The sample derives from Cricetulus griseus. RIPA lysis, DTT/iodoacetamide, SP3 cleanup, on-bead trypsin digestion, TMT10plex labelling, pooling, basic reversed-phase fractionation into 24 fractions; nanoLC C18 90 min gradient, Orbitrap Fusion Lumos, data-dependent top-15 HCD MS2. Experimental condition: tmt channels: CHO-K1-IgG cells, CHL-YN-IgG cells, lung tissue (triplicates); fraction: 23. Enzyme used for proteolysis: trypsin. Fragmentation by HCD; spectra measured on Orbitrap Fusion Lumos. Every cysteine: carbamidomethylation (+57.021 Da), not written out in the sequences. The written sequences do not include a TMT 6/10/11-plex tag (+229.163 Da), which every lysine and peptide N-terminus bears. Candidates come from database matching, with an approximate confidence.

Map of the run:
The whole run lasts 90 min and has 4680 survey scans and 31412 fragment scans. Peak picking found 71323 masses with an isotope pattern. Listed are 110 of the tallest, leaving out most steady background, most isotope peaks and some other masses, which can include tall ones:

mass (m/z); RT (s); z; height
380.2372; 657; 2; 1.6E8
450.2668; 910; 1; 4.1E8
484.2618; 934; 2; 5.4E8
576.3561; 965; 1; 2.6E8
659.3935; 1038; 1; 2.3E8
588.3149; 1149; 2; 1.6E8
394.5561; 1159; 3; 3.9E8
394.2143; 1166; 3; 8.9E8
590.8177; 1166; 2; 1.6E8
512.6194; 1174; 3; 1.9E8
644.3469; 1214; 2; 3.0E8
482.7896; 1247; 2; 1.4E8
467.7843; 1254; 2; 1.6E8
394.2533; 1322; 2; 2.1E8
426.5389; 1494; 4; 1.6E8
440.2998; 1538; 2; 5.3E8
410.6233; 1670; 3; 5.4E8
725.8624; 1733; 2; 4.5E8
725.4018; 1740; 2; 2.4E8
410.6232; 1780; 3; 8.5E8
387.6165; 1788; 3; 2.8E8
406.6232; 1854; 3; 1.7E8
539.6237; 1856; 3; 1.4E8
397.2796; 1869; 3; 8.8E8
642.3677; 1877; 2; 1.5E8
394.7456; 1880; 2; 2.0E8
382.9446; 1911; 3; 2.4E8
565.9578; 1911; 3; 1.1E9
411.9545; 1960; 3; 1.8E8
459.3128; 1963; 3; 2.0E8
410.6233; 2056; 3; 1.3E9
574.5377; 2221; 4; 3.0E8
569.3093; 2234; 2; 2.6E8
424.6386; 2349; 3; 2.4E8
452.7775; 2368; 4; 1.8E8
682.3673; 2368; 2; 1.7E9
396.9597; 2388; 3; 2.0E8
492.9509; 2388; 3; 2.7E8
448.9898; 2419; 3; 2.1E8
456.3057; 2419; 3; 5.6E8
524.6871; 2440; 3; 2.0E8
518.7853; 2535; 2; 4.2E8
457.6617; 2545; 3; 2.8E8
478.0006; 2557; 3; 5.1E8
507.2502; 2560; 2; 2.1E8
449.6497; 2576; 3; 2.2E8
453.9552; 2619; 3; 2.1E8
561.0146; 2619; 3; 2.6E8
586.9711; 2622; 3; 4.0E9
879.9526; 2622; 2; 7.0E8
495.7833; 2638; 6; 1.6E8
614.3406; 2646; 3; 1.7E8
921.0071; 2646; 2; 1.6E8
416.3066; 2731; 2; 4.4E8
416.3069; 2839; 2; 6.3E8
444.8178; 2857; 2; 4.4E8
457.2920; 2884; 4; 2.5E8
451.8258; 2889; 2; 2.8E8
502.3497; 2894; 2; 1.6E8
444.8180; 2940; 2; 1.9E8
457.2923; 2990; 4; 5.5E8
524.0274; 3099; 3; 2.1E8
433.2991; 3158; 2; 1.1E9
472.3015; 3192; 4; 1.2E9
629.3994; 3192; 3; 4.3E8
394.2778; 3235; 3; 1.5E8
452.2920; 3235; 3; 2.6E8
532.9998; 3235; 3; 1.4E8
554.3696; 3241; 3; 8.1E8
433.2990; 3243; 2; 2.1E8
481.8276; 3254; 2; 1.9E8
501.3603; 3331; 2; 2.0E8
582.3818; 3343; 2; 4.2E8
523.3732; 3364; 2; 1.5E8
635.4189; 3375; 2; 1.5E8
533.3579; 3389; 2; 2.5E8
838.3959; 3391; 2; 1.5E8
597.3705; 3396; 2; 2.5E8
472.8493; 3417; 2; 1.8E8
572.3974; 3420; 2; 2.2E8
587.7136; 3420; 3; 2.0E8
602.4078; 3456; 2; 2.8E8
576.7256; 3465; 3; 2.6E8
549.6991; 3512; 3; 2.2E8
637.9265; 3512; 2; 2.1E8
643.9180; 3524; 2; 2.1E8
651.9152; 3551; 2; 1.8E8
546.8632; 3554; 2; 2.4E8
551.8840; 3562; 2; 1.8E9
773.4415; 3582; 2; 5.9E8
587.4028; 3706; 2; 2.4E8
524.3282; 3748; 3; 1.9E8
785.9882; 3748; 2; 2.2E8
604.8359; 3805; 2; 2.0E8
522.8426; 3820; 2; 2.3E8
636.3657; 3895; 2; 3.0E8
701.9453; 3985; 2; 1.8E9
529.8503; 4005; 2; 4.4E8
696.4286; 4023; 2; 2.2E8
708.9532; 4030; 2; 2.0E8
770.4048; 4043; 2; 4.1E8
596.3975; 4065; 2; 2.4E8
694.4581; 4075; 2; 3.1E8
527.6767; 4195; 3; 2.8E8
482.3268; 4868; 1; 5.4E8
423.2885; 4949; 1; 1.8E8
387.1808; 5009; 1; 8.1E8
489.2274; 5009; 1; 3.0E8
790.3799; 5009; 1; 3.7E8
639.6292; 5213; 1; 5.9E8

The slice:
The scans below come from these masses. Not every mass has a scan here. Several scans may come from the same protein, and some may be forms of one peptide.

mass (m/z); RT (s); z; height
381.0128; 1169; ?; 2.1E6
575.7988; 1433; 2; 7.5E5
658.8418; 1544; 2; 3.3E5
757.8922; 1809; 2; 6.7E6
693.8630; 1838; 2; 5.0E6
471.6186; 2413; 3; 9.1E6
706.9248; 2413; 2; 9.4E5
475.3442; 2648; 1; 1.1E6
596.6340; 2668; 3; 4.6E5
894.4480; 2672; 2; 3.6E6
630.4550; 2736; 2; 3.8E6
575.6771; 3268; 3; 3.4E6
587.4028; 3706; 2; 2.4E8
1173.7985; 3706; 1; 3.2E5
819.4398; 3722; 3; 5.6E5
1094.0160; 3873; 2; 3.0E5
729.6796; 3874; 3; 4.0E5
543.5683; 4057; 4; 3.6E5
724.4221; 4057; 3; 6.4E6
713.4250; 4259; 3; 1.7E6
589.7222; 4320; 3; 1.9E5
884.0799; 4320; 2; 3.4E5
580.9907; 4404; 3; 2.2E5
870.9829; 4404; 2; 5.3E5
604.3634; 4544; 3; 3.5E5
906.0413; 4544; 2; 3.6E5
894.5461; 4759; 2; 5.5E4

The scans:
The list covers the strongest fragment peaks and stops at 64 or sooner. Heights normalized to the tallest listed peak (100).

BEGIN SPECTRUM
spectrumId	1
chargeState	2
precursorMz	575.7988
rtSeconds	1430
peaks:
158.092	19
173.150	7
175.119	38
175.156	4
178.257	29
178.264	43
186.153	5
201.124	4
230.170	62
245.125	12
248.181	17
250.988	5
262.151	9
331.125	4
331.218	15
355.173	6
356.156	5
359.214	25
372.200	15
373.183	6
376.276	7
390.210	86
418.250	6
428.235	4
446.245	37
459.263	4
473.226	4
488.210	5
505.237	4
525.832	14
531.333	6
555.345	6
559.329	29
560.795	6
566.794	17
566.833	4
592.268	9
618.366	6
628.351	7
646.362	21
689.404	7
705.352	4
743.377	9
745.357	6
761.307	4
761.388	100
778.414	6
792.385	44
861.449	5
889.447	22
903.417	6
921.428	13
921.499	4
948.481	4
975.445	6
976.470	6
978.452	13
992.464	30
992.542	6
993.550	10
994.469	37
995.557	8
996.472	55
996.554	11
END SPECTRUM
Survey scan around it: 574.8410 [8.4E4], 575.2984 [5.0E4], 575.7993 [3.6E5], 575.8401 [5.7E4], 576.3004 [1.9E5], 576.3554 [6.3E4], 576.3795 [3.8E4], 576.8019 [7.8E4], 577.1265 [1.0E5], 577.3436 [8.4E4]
Fragment assignments: y1 = 175.119, y2 = 262.151, y3 = 390.210, y4 = 505.237, y5 = 592.268, y6 = 705.352, y7 = 792.385, b1 = 359.214, b2 = 446.245, b3 = 559.329, b4 = 646.362, b5 = 761.388, b6 = 889.447, y1-17 = 158.092, y2-17 = 245.125, y3-18 = 372.200, y3-17 = 373.183, y4-17 = 488.210, b2-18 = 428.235, b4-18 = 628.351, b5-18 = 743.377, a1 = 331.218, a2 = 418.250, a3 = 531.333, a4 = 618.366, a6 = 861.449, prec-18^2 = 566.794, internal SL = 201.124, internal SDQ = 331.125, tag ion = 230.170
Interpretation: ESLSDQSR
Assignment confidence: 0.99
Protein: peptidylprolyl isomerase (Nktr, A0A9J7G0D3)

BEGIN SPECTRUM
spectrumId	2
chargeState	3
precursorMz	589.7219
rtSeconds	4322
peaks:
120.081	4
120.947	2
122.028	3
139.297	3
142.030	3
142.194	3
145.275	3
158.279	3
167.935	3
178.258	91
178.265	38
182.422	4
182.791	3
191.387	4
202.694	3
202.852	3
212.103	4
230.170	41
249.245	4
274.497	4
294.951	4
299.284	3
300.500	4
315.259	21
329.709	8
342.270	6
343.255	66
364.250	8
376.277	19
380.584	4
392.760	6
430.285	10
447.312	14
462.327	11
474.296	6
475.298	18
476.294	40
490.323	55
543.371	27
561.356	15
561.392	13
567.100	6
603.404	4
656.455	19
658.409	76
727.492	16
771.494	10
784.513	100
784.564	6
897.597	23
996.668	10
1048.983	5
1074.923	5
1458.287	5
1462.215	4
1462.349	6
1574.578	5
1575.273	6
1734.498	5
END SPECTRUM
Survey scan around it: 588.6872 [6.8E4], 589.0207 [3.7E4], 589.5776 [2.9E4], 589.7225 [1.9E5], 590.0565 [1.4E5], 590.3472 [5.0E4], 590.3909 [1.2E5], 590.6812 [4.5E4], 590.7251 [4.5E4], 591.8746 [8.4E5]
Fragment assignments: y1 = 376.277, y2 = 447.312, y3 = 561.356, y4 = 658.409, y4^2 = 329.709, y5 = 771.494, b2 = 430.285, b3 = 543.371, b4 = 656.455, b5 = 727.492, b6 = 784.513, b7 = 897.597, b8 = 996.668, tag ion = 230.170
Interpretation: SIIIAGIVLPNAK
Assignment confidence: 0.95
Protein: Galectin (Lgals9, A0A9J7GD15)

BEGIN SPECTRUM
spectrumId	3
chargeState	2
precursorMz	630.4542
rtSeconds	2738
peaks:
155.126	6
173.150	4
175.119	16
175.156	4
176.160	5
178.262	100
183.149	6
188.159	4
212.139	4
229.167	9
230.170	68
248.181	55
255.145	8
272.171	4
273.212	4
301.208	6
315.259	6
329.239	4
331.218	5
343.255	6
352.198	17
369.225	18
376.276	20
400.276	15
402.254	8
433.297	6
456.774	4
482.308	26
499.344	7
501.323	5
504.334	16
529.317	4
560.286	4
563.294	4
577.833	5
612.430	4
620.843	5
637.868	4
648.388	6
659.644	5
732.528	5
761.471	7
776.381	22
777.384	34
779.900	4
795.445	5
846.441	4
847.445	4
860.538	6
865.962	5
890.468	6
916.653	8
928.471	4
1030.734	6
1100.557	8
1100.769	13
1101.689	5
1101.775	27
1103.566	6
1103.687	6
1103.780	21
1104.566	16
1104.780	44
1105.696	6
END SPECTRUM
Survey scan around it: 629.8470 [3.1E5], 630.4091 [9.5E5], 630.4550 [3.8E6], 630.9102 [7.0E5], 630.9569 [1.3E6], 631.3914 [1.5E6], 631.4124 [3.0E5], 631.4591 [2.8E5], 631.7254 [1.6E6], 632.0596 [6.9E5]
Fragment assignments: -
Interpretation: no peptide assigned

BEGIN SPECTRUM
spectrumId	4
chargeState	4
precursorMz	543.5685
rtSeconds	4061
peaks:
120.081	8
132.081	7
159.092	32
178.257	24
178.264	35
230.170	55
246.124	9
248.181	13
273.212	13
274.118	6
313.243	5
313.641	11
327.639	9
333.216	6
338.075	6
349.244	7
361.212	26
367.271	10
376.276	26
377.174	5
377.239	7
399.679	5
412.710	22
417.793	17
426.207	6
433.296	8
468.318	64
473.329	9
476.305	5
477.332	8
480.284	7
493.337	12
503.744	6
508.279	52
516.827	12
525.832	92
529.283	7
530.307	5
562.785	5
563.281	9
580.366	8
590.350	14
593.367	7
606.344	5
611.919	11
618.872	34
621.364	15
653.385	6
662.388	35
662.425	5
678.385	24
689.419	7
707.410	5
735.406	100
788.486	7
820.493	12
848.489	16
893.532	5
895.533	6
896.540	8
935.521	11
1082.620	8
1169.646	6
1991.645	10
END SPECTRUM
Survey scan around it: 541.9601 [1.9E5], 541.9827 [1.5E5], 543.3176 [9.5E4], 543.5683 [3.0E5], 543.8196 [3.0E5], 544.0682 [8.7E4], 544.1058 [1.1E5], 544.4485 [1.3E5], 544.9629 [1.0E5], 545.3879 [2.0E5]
Fragment assignments: y1 = 376.276, y2^2 = 367.271, y3^2 = 417.793, y4^2 = 468.318, y5^2 = 525.832, y6^2 = 618.872, y7^2 = 662.388, b1 = 361.212, b2 = 508.279, b3 = 621.364, b4 = 678.385, b5 = 735.406, b6 = 848.489, b7 = 935.521, y5-18^2 = 516.827, y7-18^2 = 653.385, a1 = 333.216, a2 = 480.284, a3 = 593.367, a5 = 707.410, a6 = 820.493, internal SW-28 = 246.124, internal SW = 274.118, imm F = 120.081, imm W = 159.092, tag ion = 230.170
Interpretation: MFIGGLSWDTTKK
Assignment confidence: 0.99
Protein: Heterogeneous nuclear ribonucleoprotein D0 (Hnrnpd, A0A8C2M4Z4)

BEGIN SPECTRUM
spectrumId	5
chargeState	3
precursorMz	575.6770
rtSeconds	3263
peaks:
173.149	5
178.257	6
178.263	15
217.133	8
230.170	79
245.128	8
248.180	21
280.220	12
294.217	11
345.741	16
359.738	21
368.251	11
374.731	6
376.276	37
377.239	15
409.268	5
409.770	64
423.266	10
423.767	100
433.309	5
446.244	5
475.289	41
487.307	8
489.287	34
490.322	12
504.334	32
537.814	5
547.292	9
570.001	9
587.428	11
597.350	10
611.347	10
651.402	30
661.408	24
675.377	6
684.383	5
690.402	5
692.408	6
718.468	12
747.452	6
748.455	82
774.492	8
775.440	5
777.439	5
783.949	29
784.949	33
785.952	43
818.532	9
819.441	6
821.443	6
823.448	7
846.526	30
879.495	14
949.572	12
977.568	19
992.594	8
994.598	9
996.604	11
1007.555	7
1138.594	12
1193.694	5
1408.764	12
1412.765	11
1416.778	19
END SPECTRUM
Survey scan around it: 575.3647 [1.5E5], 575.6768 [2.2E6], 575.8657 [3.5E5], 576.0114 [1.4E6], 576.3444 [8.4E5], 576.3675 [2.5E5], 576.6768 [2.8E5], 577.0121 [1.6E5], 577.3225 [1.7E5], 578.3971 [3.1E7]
Fragment assignments: y1 = 376.276, y2 = 504.334, y3 = 651.402, y4 = 748.455, y4^2 = 374.731, y5 = 879.495, y6 = 1007.555, y7 = 1138.594, b1 = 587.428, b1^2 = 294.217, b2 = 718.468, b2^2 = 359.738, b3 = 846.526, b3^2 = 423.767, b4 = 977.568, b4^2 = 489.287, b5^2 = 537.814, b6^2 = 611.347, b7^2 = 675.377, y2-17 = 487.307, a3 = 818.532, a4 = 949.572, prec-17^3 = 570.001, internal PF-28 = 217.133, internal PF = 245.128, tag ion = 230.170
Interpretation: KMQMPFQK
Assignment confidence: 0.99
Protein: Galectin (Lgals9, A0A9J7GD15)

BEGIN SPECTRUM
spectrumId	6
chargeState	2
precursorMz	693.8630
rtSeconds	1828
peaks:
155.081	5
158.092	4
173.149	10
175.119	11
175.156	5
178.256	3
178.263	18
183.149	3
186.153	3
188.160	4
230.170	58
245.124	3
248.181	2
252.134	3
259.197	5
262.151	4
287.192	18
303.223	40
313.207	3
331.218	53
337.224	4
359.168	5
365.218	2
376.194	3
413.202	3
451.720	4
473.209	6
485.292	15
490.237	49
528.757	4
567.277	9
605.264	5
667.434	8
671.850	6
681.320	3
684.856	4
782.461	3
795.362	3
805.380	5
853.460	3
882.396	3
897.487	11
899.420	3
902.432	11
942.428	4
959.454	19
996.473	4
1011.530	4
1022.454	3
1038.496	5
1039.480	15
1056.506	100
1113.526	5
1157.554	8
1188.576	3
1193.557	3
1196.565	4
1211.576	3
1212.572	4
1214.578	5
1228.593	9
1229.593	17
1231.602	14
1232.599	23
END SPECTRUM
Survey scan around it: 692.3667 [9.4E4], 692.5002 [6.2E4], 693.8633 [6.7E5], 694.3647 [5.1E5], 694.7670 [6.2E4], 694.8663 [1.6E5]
Fragment assignments: y1 = 175.119, y2 = 262.151, y3 = 376.194, y4 = 490.237, y5 = 605.264, y7 = 805.380, y8 = 902.432, y8^2 = 451.720, y9 = 959.454, y10 = 1056.506, y10^2 = 528.757, b1 = 331.218, b3 = 485.292, b6 = 782.461, b7 = 897.487, b8 = 1011.530, y1-17 = 158.092, y2-17 = 245.124, y3-17 = 359.168, y4-17 = 473.209, y9-17 = 942.428, y10-18 = 1038.496, y10-17 = 1039.480, a1 = 303.223, prec-18^2 = 684.856, internal PG = 155.081, internal PGP = 252.134, internal PGPL = 365.218, internal PLSD = 413.202, internal PGPLSD = 567.277, tag ion = 230.170
Interpretation: TPGPLSDNNSR
Assignment confidence: 0.99
Protein: VPS26 retromer complex component B (Vps26b, G3GTV9)

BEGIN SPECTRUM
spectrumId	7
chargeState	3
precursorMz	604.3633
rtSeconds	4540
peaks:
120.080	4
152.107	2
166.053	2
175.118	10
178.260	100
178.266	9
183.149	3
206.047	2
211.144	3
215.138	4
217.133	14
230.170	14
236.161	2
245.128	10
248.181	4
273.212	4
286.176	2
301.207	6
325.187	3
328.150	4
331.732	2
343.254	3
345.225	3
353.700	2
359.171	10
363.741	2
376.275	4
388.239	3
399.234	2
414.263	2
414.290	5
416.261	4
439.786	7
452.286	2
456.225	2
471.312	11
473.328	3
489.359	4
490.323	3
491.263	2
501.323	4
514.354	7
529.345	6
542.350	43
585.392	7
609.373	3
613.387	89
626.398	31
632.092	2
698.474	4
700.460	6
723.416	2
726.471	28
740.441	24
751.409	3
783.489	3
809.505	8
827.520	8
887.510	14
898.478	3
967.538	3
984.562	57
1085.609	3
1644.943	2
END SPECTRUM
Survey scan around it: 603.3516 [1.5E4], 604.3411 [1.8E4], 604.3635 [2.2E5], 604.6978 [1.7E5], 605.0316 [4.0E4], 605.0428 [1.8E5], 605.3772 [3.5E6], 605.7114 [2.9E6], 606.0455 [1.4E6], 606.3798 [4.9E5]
Fragment assignments: y1 = 175.118, y3 = 345.225, y4 = 416.261, y5 = 529.345, y6 = 626.398, y7 = 740.441, y8 = 887.510, y9 = 984.562, y10 = 1085.609, b1 = 301.207, b2 = 414.290, b3 = 471.312, b4 = 542.350, b5 = 613.387, b6 = 726.471, b7 = 827.520, y4-17 = 399.234, y6-17 = 609.373, y7-17 = 723.416, y9-17 = 967.538, b7-18 = 809.505, a1 = 273.212, a4 = 514.354, a5 = 585.392, a6 = 698.474, internal PL-28 = 183.149, internal PL = 211.144, internal LT = 215.138, internal PF-28 = 217.133, internal PF = 245.128, internal ALT = 286.176, internal NPL = 325.187, internal PFN = 359.171, internal PLAGL = 452.286, internal PFNP = 456.225, imm F = 120.080, tag ion = 230.170
Interpretation: ALGAALTPFNPLAGLR
Assignment confidence: 0.99
Protein: 1-acylglycerol-3-phosphate O-acyltransferase ABHD5 (H671_4g12878, A0A061I386)

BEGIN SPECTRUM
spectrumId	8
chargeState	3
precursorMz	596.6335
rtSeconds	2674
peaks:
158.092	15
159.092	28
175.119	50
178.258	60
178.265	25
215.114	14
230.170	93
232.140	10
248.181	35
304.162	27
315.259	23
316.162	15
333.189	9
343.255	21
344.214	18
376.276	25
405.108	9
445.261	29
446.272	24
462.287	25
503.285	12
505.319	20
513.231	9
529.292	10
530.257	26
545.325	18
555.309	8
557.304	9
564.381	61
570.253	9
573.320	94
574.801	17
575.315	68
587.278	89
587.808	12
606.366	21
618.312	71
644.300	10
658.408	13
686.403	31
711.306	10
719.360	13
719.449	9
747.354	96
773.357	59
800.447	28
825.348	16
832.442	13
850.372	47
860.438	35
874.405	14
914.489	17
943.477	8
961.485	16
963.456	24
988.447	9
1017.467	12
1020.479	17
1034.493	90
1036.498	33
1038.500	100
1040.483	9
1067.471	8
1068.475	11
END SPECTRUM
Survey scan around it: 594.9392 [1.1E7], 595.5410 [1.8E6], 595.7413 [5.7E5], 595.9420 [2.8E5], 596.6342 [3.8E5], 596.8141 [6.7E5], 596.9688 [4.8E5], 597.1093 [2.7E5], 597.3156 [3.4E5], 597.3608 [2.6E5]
Fragment assignments: y1 = 175.119, y2 = 304.162, y4 = 530.257, y5 = 587.278, y6 = 773.357, y7 = 874.405, y8 = 988.447, b1 = 344.214, b2 = 445.261, b3 = 573.320, b4 = 686.403, b5 = 800.447, b6 = 914.489, y1-17 = 158.092, y4-17 = 513.231, y5-17 = 570.253, b3-18 = 555.309, a3 = 545.325, a4 = 658.408, imm W = 159.092, tag ion = 230.170
Interpretation: NTQINNTWGPEER
Assignment confidence: 0.99
Protein: Galectin (Lgals9, A0A9J7GD15)
Looks chimeric with: ICDEITGR (2+), giving y2 = 232.140, y3 = 333.189, y4 = 446.272, b2 = 503.285, y5 = 575.315, b3 = 618.312, b4 = 747.354, y7 = 850.372, b5 = 860.438, b6 = 961.485

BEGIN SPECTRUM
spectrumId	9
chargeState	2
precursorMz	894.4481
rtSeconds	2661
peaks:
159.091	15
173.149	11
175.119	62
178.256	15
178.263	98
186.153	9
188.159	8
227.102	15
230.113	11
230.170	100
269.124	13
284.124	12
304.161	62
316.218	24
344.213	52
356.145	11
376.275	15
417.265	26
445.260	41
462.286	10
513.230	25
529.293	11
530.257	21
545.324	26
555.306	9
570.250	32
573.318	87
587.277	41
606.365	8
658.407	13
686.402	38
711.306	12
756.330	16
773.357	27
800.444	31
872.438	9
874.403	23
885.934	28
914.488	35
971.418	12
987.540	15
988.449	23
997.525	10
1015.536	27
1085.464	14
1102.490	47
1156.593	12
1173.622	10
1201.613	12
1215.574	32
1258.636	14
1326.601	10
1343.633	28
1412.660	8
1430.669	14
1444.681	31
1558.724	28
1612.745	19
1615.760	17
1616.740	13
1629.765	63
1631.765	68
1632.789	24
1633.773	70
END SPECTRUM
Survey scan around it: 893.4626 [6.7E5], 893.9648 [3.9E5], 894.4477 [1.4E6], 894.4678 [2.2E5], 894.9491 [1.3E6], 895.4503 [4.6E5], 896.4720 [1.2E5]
Same neutral mass as scan 8, at another charge and at about the same time. Shared peaks include scan 8's b6, y1, y2, y4, y5, y6, y7 and y8.
Fragment assignments: y1 = 175.119, y2 = 304.161, y4 = 530.257, y5 = 587.277, y6 = 773.357, y7 = 874.403, y8 = 988.449, y9 = 1102.490, y10 = 1215.574, y11 = 1343.633, y12 = 1444.681, b1 = 344.213, b2 = 445.260, b3 = 573.318, b4 = 686.402, b5 = 800.444, b6 = 914.488, b7 = 1015.536, b8 = 1201.613, b9 = 1258.636, y4-17 = 513.230, y5-17 = 570.250, y6-17 = 756.330, y8-17 = 971.418, y9-17 = 1085.464, y11-17 = 1326.601, b3-18 = 555.306, b7-18 = 997.525, a1 = 316.218, a2 = 417.265, a3 = 545.324, a4 = 658.407, a7 = 987.540, a8 = 1173.622, prec-17^2 = 885.934, internal PE = 227.102, internal TQ = 230.113, internal GPE = 284.124, internal PEE = 356.145, imm W = 159.091, tag ion = 230.170
Interpretation: NTQINNTWGPEER
Assignment confidence: 0.99
Protein: Galectin (Lgals9, A0A9J7GD15)

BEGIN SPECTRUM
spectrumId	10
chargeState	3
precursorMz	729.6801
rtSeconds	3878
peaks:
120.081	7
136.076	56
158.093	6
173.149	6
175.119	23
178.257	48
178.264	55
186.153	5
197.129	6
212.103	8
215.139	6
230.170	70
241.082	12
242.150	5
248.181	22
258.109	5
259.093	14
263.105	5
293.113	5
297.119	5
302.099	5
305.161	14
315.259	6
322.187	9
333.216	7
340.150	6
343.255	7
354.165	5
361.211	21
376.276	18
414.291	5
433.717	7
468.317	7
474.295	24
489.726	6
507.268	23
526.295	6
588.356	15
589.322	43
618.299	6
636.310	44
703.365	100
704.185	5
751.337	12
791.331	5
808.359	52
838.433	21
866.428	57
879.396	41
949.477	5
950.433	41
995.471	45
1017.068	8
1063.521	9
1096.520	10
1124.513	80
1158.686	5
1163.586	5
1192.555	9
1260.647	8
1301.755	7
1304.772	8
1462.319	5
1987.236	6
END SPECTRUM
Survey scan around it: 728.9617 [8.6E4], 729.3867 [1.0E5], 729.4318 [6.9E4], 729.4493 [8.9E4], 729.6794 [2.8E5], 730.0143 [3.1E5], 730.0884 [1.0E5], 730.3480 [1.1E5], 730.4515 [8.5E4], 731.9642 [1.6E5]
Fragment assignments: y1 = 175.119, y2 = 322.187, y4 = 507.268, y5 = 636.310, y6 = 751.337, y7 = 808.359, y8 = 879.396, y9 = 950.433, y10 = 1063.521, y11 = 1192.555, b1 = 361.211, b2 = 474.295, b3 = 589.322, b4 = 703.365, b5 = 866.428, b6 = 995.471, b7 = 1124.513, y1-17 = 158.093, y2-17 = 305.161, y5-18 = 618.299, y7-17 = 791.331, a1 = 333.216, a5 = 838.433, a7 = 1096.520, internal EE-18 = 241.082, internal EE = 259.093, internal YE = 293.113, internal GDE = 302.099, imm F = 120.081, imm Y = 136.076, tag ion = 230.170
Interpretation: MLDNYEEIAAGDEGQFR
Assignment confidence: 0.99
Protein: Cullin-7 isoform X1 (Cul7, A0A9J7J2Q4)

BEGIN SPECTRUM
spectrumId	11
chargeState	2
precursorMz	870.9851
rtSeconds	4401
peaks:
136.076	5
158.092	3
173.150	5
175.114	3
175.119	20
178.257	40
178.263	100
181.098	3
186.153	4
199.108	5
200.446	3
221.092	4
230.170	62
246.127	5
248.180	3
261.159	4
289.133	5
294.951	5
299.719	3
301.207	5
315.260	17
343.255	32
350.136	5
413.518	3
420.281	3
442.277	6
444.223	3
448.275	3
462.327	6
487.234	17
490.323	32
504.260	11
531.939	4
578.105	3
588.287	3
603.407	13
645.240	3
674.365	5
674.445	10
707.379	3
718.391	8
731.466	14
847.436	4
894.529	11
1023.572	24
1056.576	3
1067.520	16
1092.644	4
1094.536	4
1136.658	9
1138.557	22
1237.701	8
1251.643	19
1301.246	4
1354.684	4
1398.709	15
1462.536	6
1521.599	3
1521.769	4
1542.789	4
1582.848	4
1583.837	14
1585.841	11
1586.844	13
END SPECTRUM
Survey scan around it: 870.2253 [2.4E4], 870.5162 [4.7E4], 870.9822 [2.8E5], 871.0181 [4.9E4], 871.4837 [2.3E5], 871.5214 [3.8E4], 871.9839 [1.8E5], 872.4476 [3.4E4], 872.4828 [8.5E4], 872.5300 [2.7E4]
Fragment assignments: y1 = 175.119, y4 = 504.260, y6 = 718.391, y7 = 847.436, y9 = 1067.520, y10 = 1138.557, y11 = 1251.643, y12 = 1398.709, b1 = 343.255, b2 = 490.323, b3 = 603.407, b4 = 674.445, b5 = 731.466, b6 = 894.529, b7 = 1023.572, b8 = 1136.658, b9 = 1237.701, y1-17 = 158.092, y2-17 = 289.133, y4-17 = 487.234, y5-17 = 588.287, a1 = 315.260, a2 = 462.327, internal TP-18 = 181.098, internal TP = 199.108, internal GY = 221.092, internal FL = 261.159, internal GYE = 350.136, imm Y = 136.076, tag ion = 230.170
Interpretation: LFLAGYELTPTMR
Assignment confidence: 0.99
Protein: VPS26 retromer complex component B (Vps26b, G3GTV9)

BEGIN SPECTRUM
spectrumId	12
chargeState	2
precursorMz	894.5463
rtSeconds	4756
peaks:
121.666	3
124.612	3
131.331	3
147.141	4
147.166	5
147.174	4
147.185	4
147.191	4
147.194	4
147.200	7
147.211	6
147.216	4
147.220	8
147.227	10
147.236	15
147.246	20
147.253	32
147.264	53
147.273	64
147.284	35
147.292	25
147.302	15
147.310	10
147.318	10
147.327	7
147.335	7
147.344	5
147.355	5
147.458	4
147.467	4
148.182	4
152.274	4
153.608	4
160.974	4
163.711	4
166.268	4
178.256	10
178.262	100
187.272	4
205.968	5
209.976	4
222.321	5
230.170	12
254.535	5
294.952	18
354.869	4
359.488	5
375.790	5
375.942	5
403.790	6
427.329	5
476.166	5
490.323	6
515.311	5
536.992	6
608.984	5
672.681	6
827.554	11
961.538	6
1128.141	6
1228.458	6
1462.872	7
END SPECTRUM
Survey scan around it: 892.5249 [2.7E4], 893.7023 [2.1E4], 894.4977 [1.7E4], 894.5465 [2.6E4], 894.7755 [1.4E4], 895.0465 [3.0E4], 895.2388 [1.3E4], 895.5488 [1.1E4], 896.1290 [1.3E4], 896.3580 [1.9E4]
Fragment assignments: y5 = 827.554, b2 = 490.323, b6 = 961.538, tag ion = 230.170
Interpretation: LFWIGDPQLIK
Assignment confidence: 0.60
Protein: Neuroblastoma-amplified sequence isoform X1 (Nbas, A0A9J7G9A5), if the peptide is right

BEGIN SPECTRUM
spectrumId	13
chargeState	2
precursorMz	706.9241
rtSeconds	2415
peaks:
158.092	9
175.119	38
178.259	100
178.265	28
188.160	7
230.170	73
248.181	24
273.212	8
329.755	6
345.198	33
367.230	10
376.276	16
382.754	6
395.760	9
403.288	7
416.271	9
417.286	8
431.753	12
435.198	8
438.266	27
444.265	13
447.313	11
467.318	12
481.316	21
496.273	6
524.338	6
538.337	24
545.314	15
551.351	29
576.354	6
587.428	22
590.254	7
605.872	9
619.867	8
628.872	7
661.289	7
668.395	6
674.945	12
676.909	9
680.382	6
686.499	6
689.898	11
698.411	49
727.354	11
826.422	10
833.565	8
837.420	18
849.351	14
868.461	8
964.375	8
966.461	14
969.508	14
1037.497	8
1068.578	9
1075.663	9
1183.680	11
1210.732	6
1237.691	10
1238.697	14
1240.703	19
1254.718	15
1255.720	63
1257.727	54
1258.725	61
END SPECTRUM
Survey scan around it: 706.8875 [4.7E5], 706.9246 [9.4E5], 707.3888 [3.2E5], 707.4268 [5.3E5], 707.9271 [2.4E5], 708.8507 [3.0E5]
Fragment assignments: y1 = 175.119, y5 = 727.354, y6 = 826.422, b1 = 587.428, b2 = 686.499, b3 = 833.565, b4^2 = 481.316, b5 = 1075.663, b5^2 = 538.337, b6^2 = 619.867, y1-17 = 158.092, y3-17 = 435.198, prec-17^2 = 698.411, tag ion = 230.170
Interpretation: KVFQNYR
Assignment confidence: 0.99
Protein: Annexin (Anxa1, G3I5L3)
Looks chimeric with: DVTYEEAK (2+), giving y1 = 376.276, b2 = 444.265, y2 = 447.313, b3 = 545.314, y3 = 576.354, b5 = 837.420, y5 = 868.461, b6 = 966.461, y6 = 969.508, b7 = 1037.497, y7 = 1068.578

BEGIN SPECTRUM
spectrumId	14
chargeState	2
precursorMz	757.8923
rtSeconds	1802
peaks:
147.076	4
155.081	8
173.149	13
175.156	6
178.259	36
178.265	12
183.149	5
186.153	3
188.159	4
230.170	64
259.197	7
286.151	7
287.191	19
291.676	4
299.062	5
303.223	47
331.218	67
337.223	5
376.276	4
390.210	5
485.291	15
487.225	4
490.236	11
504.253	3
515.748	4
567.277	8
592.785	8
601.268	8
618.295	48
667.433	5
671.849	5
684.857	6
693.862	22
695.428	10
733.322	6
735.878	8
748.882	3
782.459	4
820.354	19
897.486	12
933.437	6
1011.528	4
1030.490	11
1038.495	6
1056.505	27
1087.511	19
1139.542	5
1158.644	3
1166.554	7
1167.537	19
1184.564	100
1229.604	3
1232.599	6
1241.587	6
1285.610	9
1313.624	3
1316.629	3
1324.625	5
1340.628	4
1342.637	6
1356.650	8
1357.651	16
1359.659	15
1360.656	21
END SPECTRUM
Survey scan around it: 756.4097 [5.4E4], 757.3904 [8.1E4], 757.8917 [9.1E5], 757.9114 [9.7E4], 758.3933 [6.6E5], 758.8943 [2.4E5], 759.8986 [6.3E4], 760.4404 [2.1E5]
Against scan 6, the neutral mass is about 128.06 Da heavier. Shared peaks include scan 6's b1, b3, b6, b7 and b8. Moved by the same mass: that scan's y2 to 390.210 (y3 here), y3 to 504.253 (y4 here), y4 to 618.295 (y5 here), y5 to 733.322 (y6 here), y7 to 933.437 (y8 here).
Fragment assignments: y1 = 147.076, y3 = 390.210, y4 = 504.253, y5 = 618.295, y6 = 733.322, y7 = 820.354, y8 = 933.437, y9 = 1030.490, y9^2 = 515.748, y10 = 1087.511, y11 = 1184.564, y11^2 = 592.785, b1 = 331.218, b3 = 485.291, b5 = 695.428, b6 = 782.459, b7 = 897.486, b8 = 1011.528, b11^2 = 684.857, y2-17 = 286.151, y4-17 = 487.225, y5-17 = 601.268, y11-18 = 1166.554, y11-17 = 1167.537, a1 = 303.223, a5 = 667.433, prec-18^2 = 748.882, internal PG = 155.081, internal PGPLSD = 567.277, tag ion = 230.170
Interpretation: TPGPLSDNNSRQ
Assignment confidence: 0.99
Protein: VPS26 retromer complex component B (Vps26b, G3GTV9)

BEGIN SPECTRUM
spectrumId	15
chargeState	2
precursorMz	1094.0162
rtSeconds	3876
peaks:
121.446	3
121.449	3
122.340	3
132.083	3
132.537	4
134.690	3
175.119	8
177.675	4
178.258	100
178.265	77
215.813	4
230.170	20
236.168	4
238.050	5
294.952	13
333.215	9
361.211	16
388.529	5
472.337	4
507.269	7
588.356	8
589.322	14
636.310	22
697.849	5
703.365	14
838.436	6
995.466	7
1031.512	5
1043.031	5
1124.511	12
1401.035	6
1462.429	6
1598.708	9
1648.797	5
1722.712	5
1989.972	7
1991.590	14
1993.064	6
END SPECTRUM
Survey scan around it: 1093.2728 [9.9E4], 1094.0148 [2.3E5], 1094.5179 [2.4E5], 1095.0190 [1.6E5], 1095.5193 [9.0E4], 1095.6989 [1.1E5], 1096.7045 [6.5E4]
The same neutral mass as scan 10, at another charge and at about the same time. Recurring here: scan 10's b1, b3, b4, b6, b7, y1, y4 and y5.
Fragment assignments: y1 = 175.119, y4 = 507.269, y5 = 636.310, y14 = 1598.708, b1 = 361.211, b3 = 589.322, b4 = 703.365, b6 = 995.466, b7 = 1124.511, a1 = 333.215, tag ion = 230.170
Interpretation: MLDNYEEIAAGDEGQFR
Assignment confidence: 0.99
Protein: Cullin-7 isoform X1 (Cul7, A0A9J7J2Q4)

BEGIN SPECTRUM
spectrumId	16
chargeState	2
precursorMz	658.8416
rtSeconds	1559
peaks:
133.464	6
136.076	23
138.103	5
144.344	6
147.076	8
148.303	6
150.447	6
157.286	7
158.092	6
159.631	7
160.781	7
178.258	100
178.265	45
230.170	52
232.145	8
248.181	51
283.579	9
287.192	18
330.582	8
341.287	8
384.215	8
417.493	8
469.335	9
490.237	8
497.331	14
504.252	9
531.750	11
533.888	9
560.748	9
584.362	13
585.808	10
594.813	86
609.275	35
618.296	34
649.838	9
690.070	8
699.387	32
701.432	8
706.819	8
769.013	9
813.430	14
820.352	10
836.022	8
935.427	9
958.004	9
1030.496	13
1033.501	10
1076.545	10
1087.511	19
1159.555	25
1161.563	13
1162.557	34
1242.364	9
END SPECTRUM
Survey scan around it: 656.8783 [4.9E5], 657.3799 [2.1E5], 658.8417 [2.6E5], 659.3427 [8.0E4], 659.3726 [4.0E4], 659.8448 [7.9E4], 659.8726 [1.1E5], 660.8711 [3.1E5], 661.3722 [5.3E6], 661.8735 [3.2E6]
Relative to scan 14, the neutral mass is about 198.10 Da lighter. The peaks in common include that scan's y1, y4, y5, y7 and y9. Moved by the same mass: scan 14's b3 to 287.192 (b1 here), b5 to 497.331 (b3 here), b6 to 584.362 (b4 here), b7 to 699.387 (b5 here), b8 to 813.430 (b6 here).
Fragment assignments: y1 = 147.076, y4 = 504.252, y5 = 618.296, y7 = 820.352, y9 = 1030.496, b1 = 287.192, b3 = 497.331, b4 = 584.362, b5 = 699.387, b6 = 813.430, b9^2 = 585.808, a3 = 469.335, prec-18^2 = 649.838, tag ion = 230.170
Interpretation: GPLSDNNSRQ
Assignment confidence: 0.99
Protein: VPS26 retromer complex component B (Vps26b, G3GTV9)

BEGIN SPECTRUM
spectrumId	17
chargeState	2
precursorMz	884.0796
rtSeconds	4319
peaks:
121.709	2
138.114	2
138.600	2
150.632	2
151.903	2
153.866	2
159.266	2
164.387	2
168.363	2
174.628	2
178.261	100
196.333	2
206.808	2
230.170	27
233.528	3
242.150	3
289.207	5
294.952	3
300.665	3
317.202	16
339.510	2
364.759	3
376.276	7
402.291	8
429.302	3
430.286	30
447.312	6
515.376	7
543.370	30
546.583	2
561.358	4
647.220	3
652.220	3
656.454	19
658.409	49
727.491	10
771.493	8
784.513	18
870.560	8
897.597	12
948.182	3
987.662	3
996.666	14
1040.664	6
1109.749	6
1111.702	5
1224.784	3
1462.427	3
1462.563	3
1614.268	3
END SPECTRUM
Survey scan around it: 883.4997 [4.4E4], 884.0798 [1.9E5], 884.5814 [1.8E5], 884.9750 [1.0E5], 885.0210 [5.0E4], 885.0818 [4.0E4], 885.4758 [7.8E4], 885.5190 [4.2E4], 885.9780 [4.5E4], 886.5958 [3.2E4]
Same neutral mass as scan 2, in a different charge state and at about the same time. Shared peaks include scan 2's b6, b7, b8, y1, y2, y3, y4 and y5.
Fragment assignments: y1 = 376.276, y2 = 447.312, y3 = 561.358, y4 = 658.409, y5 = 771.493, y6 = 870.560, y8 = 1040.664, y9 = 1111.702, y10 = 1224.784, b1 = 317.202, b2 = 430.286, b3 = 543.370, b4 = 656.454, b5 = 727.491, b6 = 784.513, b7 = 897.597, b8 = 996.666, b9 = 1109.749, y2-18 = 429.302, a1 = 289.207, a2 = 402.291, a3 = 515.376, internal IAG = 242.150, tag ion = 230.170
Interpretation: SIIIAGIVLPNAK
Assignment confidence: 0.99
Protein: Galectin (Lgals9, A0A9J7GD15)

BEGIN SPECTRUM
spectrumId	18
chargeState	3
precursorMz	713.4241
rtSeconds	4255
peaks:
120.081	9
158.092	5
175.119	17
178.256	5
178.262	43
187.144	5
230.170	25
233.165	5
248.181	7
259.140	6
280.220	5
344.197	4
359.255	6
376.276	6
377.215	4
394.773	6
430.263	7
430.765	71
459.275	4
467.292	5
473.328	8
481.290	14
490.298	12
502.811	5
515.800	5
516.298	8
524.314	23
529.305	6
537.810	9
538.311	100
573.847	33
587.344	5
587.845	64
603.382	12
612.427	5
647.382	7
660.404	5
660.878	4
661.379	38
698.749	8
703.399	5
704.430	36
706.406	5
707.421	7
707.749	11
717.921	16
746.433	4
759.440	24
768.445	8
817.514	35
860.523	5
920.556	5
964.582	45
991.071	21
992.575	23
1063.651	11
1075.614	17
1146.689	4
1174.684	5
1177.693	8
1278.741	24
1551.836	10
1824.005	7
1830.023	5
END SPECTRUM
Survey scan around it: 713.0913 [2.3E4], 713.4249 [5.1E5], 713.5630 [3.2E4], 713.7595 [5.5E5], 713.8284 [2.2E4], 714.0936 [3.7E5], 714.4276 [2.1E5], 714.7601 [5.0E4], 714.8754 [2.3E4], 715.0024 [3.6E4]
Fragment assignments: y1 = 175.119, y3 = 377.215, y4 = 490.298, y5 = 603.382, y6 = 704.430, y7 = 817.514, y8 = 964.582, y9 = 1063.651, y10 = 1177.693, y11 = 1278.741, y14 = 1551.836, b4 = 860.523, b4^2 = 430.765, b5^2 = 481.290, b6 = 1075.614, b6^2 = 538.311, b7 = 1174.684, b7^2 = 587.845, b8^2 = 661.379, b9^2 = 717.921, b10^2 = 768.445, y1-17 = 158.092, y2-17 = 259.140, b6-18^2 = 529.305, b10-18^2 = 759.440, a7 = 1146.689, prec-18^3 = 707.421, prec-17^3 = 707.749, imm F = 120.081, tag ion = 230.170
Interpretation: KGTDTNVFITILTTR
Assignment confidence: 0.99
Protein: Annexin (Anxa1, G3I5L3)

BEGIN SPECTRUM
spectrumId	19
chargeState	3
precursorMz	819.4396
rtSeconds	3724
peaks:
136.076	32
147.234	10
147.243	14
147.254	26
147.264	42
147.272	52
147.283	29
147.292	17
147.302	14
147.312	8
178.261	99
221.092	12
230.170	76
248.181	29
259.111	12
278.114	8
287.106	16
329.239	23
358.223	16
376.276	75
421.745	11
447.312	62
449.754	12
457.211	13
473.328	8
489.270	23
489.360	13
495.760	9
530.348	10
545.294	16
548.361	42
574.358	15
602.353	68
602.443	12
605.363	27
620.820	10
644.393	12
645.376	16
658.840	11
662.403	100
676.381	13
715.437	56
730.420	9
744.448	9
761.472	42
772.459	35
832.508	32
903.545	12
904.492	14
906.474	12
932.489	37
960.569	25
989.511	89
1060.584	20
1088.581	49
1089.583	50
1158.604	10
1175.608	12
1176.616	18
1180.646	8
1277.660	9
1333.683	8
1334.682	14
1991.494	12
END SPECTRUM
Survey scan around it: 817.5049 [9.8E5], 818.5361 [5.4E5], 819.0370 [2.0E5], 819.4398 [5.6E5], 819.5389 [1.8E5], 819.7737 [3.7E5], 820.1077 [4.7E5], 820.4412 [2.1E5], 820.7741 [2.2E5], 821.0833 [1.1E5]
Fragment assignments: y1 = 376.276, y2 = 447.312, y3 = 548.361, y4 = 662.403, y5 = 761.472, y6 = 832.508, y7 = 903.545, y8 = 960.569, y10 = 1180.646, b1 = 329.239, b2 = 489.270, b3 = 602.353, b4 = 715.437, b5 = 772.459, b6 = 932.489, b7 = 989.511, b8 = 1088.581, b9 = 1175.608, b11 = 1333.683, y3-18 = 530.348, y4-18 = 644.393, y4-17 = 645.376, y5-17 = 744.448, a3 = 574.358, a6 = 904.492, a8 = 1060.584, internal GY = 221.092, internal GYG = 278.114, imm Y = 136.076, tag ion = 230.170, b8 M+1 = 1089.583
Interpretation: VCLLGCGVSTGYGAAVNTAK
Assignment confidence: 0.99
Protein: S-(hydroxymethyl)glutathione dehydrogenase (Adh5, A0A061ILB4)

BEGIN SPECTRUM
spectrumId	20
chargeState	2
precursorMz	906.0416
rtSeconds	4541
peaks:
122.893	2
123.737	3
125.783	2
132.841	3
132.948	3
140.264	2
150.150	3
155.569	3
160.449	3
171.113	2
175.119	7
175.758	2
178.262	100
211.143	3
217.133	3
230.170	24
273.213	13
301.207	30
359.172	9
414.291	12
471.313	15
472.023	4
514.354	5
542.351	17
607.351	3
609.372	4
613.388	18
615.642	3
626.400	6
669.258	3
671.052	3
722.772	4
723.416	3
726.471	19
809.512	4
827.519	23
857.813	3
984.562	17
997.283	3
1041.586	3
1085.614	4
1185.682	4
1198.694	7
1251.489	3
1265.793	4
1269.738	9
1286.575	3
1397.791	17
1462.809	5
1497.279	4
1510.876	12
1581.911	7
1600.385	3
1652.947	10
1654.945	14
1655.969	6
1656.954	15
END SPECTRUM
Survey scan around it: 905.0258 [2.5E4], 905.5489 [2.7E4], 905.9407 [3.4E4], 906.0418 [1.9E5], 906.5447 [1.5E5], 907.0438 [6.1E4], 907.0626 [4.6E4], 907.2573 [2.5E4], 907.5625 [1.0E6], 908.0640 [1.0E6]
The same neutral mass as scan 7, at another charge and at about the same time. The peaks in common include scan 7's b4, b5, b6, b7, y1, y6, y9 and y10.
Fragment assignments: y1 = 175.119, y6 = 626.400, y9 = 984.562, y10 = 1085.614, y11 = 1198.694, y12 = 1269.738, y14 = 1397.791, y15 = 1510.876, b1 = 301.207, b2 = 414.291, b3 = 471.313, b4 = 542.351, b5 = 613.388, b6 = 726.471, b7 = 827.519, b10 = 1185.682, y6-17 = 609.372, y7-17 = 723.416, b7-18 = 809.512, a1 = 273.213, a4 = 514.354, internal LG = 171.113, internal PL = 211.143, internal PFN = 359.172, tag ion = 230.170
Interpretation: ALGAALTPFNPLAGLR
Assignment confidence: 0.99
Protein: 1-acylglycerol-3-phosphate O-acyltransferase ABHD5 (H671_4g12878, A0A061I386)

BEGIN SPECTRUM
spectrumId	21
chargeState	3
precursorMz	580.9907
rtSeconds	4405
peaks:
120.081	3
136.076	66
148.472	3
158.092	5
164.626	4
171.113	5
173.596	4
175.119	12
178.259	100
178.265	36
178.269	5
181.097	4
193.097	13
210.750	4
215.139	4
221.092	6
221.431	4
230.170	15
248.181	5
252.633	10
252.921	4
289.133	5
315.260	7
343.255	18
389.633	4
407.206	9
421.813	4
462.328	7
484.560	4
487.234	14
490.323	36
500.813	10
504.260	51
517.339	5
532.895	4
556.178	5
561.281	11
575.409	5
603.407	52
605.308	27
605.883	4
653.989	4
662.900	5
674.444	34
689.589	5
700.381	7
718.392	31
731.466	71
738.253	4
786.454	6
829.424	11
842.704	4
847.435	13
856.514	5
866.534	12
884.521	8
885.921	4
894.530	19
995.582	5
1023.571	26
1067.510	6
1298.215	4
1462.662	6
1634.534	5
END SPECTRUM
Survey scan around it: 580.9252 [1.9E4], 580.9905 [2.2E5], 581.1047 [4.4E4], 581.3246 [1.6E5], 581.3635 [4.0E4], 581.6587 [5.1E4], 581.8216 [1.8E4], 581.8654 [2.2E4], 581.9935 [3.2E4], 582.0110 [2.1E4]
Same neutral mass as scan 11, in a different charge state and at about the same time. Recurring here: that scan's b5, b6, b7, y1, y4, y6, y7 and y9.
Fragment assignments: y1 = 175.119, y3 = 407.206, y4 = 504.260, y4^2 = 252.633, y5 = 605.308, y6 = 718.392, y7 = 847.435, y9 = 1067.510, b1 = 343.255, b2 = 490.323, b3 = 603.407, b4 = 674.444, b5 = 731.466, b6 = 894.530, b7 = 1023.571, y1-17 = 158.092, y2-17 = 289.133, y4-17 = 487.234, y6-18 = 700.381, y7-18 = 829.424, a1 = 315.260, a2 = 462.328, a3 = 575.409, a6 = 866.534, a7 = 995.582, internal GY-28 = 193.097, internal LT = 215.139, internal GY = 221.092, imm F = 120.081, imm Y = 136.076, tag ion = 230.170
Interpretation: LFLAGYELTPTMR
Assignment confidence: 0.99
Protein: VPS26 retromer complex component B (Vps26b, G3GTV9)

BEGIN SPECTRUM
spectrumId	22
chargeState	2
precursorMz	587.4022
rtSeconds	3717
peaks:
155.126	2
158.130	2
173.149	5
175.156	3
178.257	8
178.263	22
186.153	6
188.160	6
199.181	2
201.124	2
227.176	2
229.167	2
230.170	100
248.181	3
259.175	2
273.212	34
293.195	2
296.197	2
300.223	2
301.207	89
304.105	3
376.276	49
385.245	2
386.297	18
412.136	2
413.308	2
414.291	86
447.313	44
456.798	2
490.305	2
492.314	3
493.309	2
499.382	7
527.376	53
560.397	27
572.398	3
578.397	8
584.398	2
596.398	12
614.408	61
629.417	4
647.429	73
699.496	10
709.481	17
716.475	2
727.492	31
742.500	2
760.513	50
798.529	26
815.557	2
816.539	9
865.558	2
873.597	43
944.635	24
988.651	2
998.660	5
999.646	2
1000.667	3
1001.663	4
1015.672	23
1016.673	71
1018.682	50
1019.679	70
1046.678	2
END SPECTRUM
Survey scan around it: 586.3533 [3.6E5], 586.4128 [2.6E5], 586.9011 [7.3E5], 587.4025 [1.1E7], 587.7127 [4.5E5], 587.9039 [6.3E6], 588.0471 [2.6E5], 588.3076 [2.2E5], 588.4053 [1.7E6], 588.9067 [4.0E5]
Fragment assignments: y1 = 376.276, y2 = 447.313, y3 = 560.397, y4 = 647.429, y5 = 760.513, y6 = 873.597, b1 = 301.207, b2 = 414.291, b3 = 527.376, b4 = 614.408, b5 = 727.492, b6 = 798.529, y4-18 = 629.417, y5-18 = 742.500, b4-18 = 596.398, b5-18 = 709.481, a1 = 273.212, a2 = 386.297, a3 = 499.382, a5 = 699.496, prec-18^2 = 578.397, internal LL-28 = 199.181, internal LS = 201.124, internal LL = 227.176, internal LSLA = 385.245, tag ion = 230.170
Interpretation: ALLSLAK
Assignment confidence: 0.99
Protein: Annexin (Anxa1, G3I5L3)

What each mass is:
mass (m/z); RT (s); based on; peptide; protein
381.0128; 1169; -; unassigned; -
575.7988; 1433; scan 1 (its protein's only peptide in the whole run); ESLSDQSR; Nktr (rests on one peptide)
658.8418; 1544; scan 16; GPLSDNNSRQ; Vps26b
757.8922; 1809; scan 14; TPGPLSDNNSRQ; Vps26b
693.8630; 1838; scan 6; TPGPLSDNNSR; Vps26b
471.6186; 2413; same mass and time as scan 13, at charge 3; KVFQNYR; Anxa1
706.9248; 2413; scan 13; KVFQNYR; Anxa1
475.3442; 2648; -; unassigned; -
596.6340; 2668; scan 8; NTQINNTWGPEER; Lgals9
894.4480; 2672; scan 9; NTQINNTWGPEER; Lgals9
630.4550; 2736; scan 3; unassigned; -
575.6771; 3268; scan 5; KMQMPFQK; Lgals9
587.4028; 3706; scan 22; ALLSLAK; Anxa1
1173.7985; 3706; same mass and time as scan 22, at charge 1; ALLSLAK; Anxa1
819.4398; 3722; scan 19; VCLLGCGVSTGYGAAVNTAK; Adh5
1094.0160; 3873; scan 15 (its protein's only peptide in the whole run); MLDNYEEIAAGDEGQFR; Cul7 (rests on one peptide)
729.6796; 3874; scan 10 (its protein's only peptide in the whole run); MLDNYEEIAAGDEGQFR; Cul7 (rests on one peptide)
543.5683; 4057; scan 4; MFIGGLSWDTTKK; Hnrnpd
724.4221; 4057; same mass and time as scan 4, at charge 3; MFIGGLSWDTTKK; Hnrnpd
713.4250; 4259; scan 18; KGTDTNVFITILTTR; Anxa1
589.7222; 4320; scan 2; SIIIAGIVLPNAK; Lgals9
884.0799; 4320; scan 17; SIIIAGIVLPNAK; Lgals9
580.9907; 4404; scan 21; LFLAGYELTPTMR; Vps26b
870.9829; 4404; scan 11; LFLAGYELTPTMR; Vps26b
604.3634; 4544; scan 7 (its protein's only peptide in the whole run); ALGAALTPFNPLAGLR; 1-acylglycerol-3-phosphate O-acyltransferase ABHD5 (A0A061I386) (rests on one peptide)
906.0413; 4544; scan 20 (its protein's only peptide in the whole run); ALGAALTPFNPLAGLR; 1-acylglycerol-3-phosphate O-acyltransferase ABHD5 (A0A061I386) (rests on one peptide)
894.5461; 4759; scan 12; LFWIGDPQLIK (uncertain); Nbas, if the peptide is right

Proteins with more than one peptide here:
- Scans 2, 5, 8, 9 and 17: 3 peptides of Galectin (Lgals9, A0A9J7GD15). These scans cover residues 87-94, 237-249 and 277-289 of its 352 residues.
- Scans 6, 11, 14, 16 and 21: 4 peptides of VPS26 retromer complex component B (Vps26b, G3GTV9). These scans cover residues 248-260 and 325-336 of its 336 residues.
- Scans 13, 18 and 22: 3 peptides of Annexin (Anxa1, G3I5L3). These scans cover residues 179-185, 214-228 and 235-241 of its 346 residues.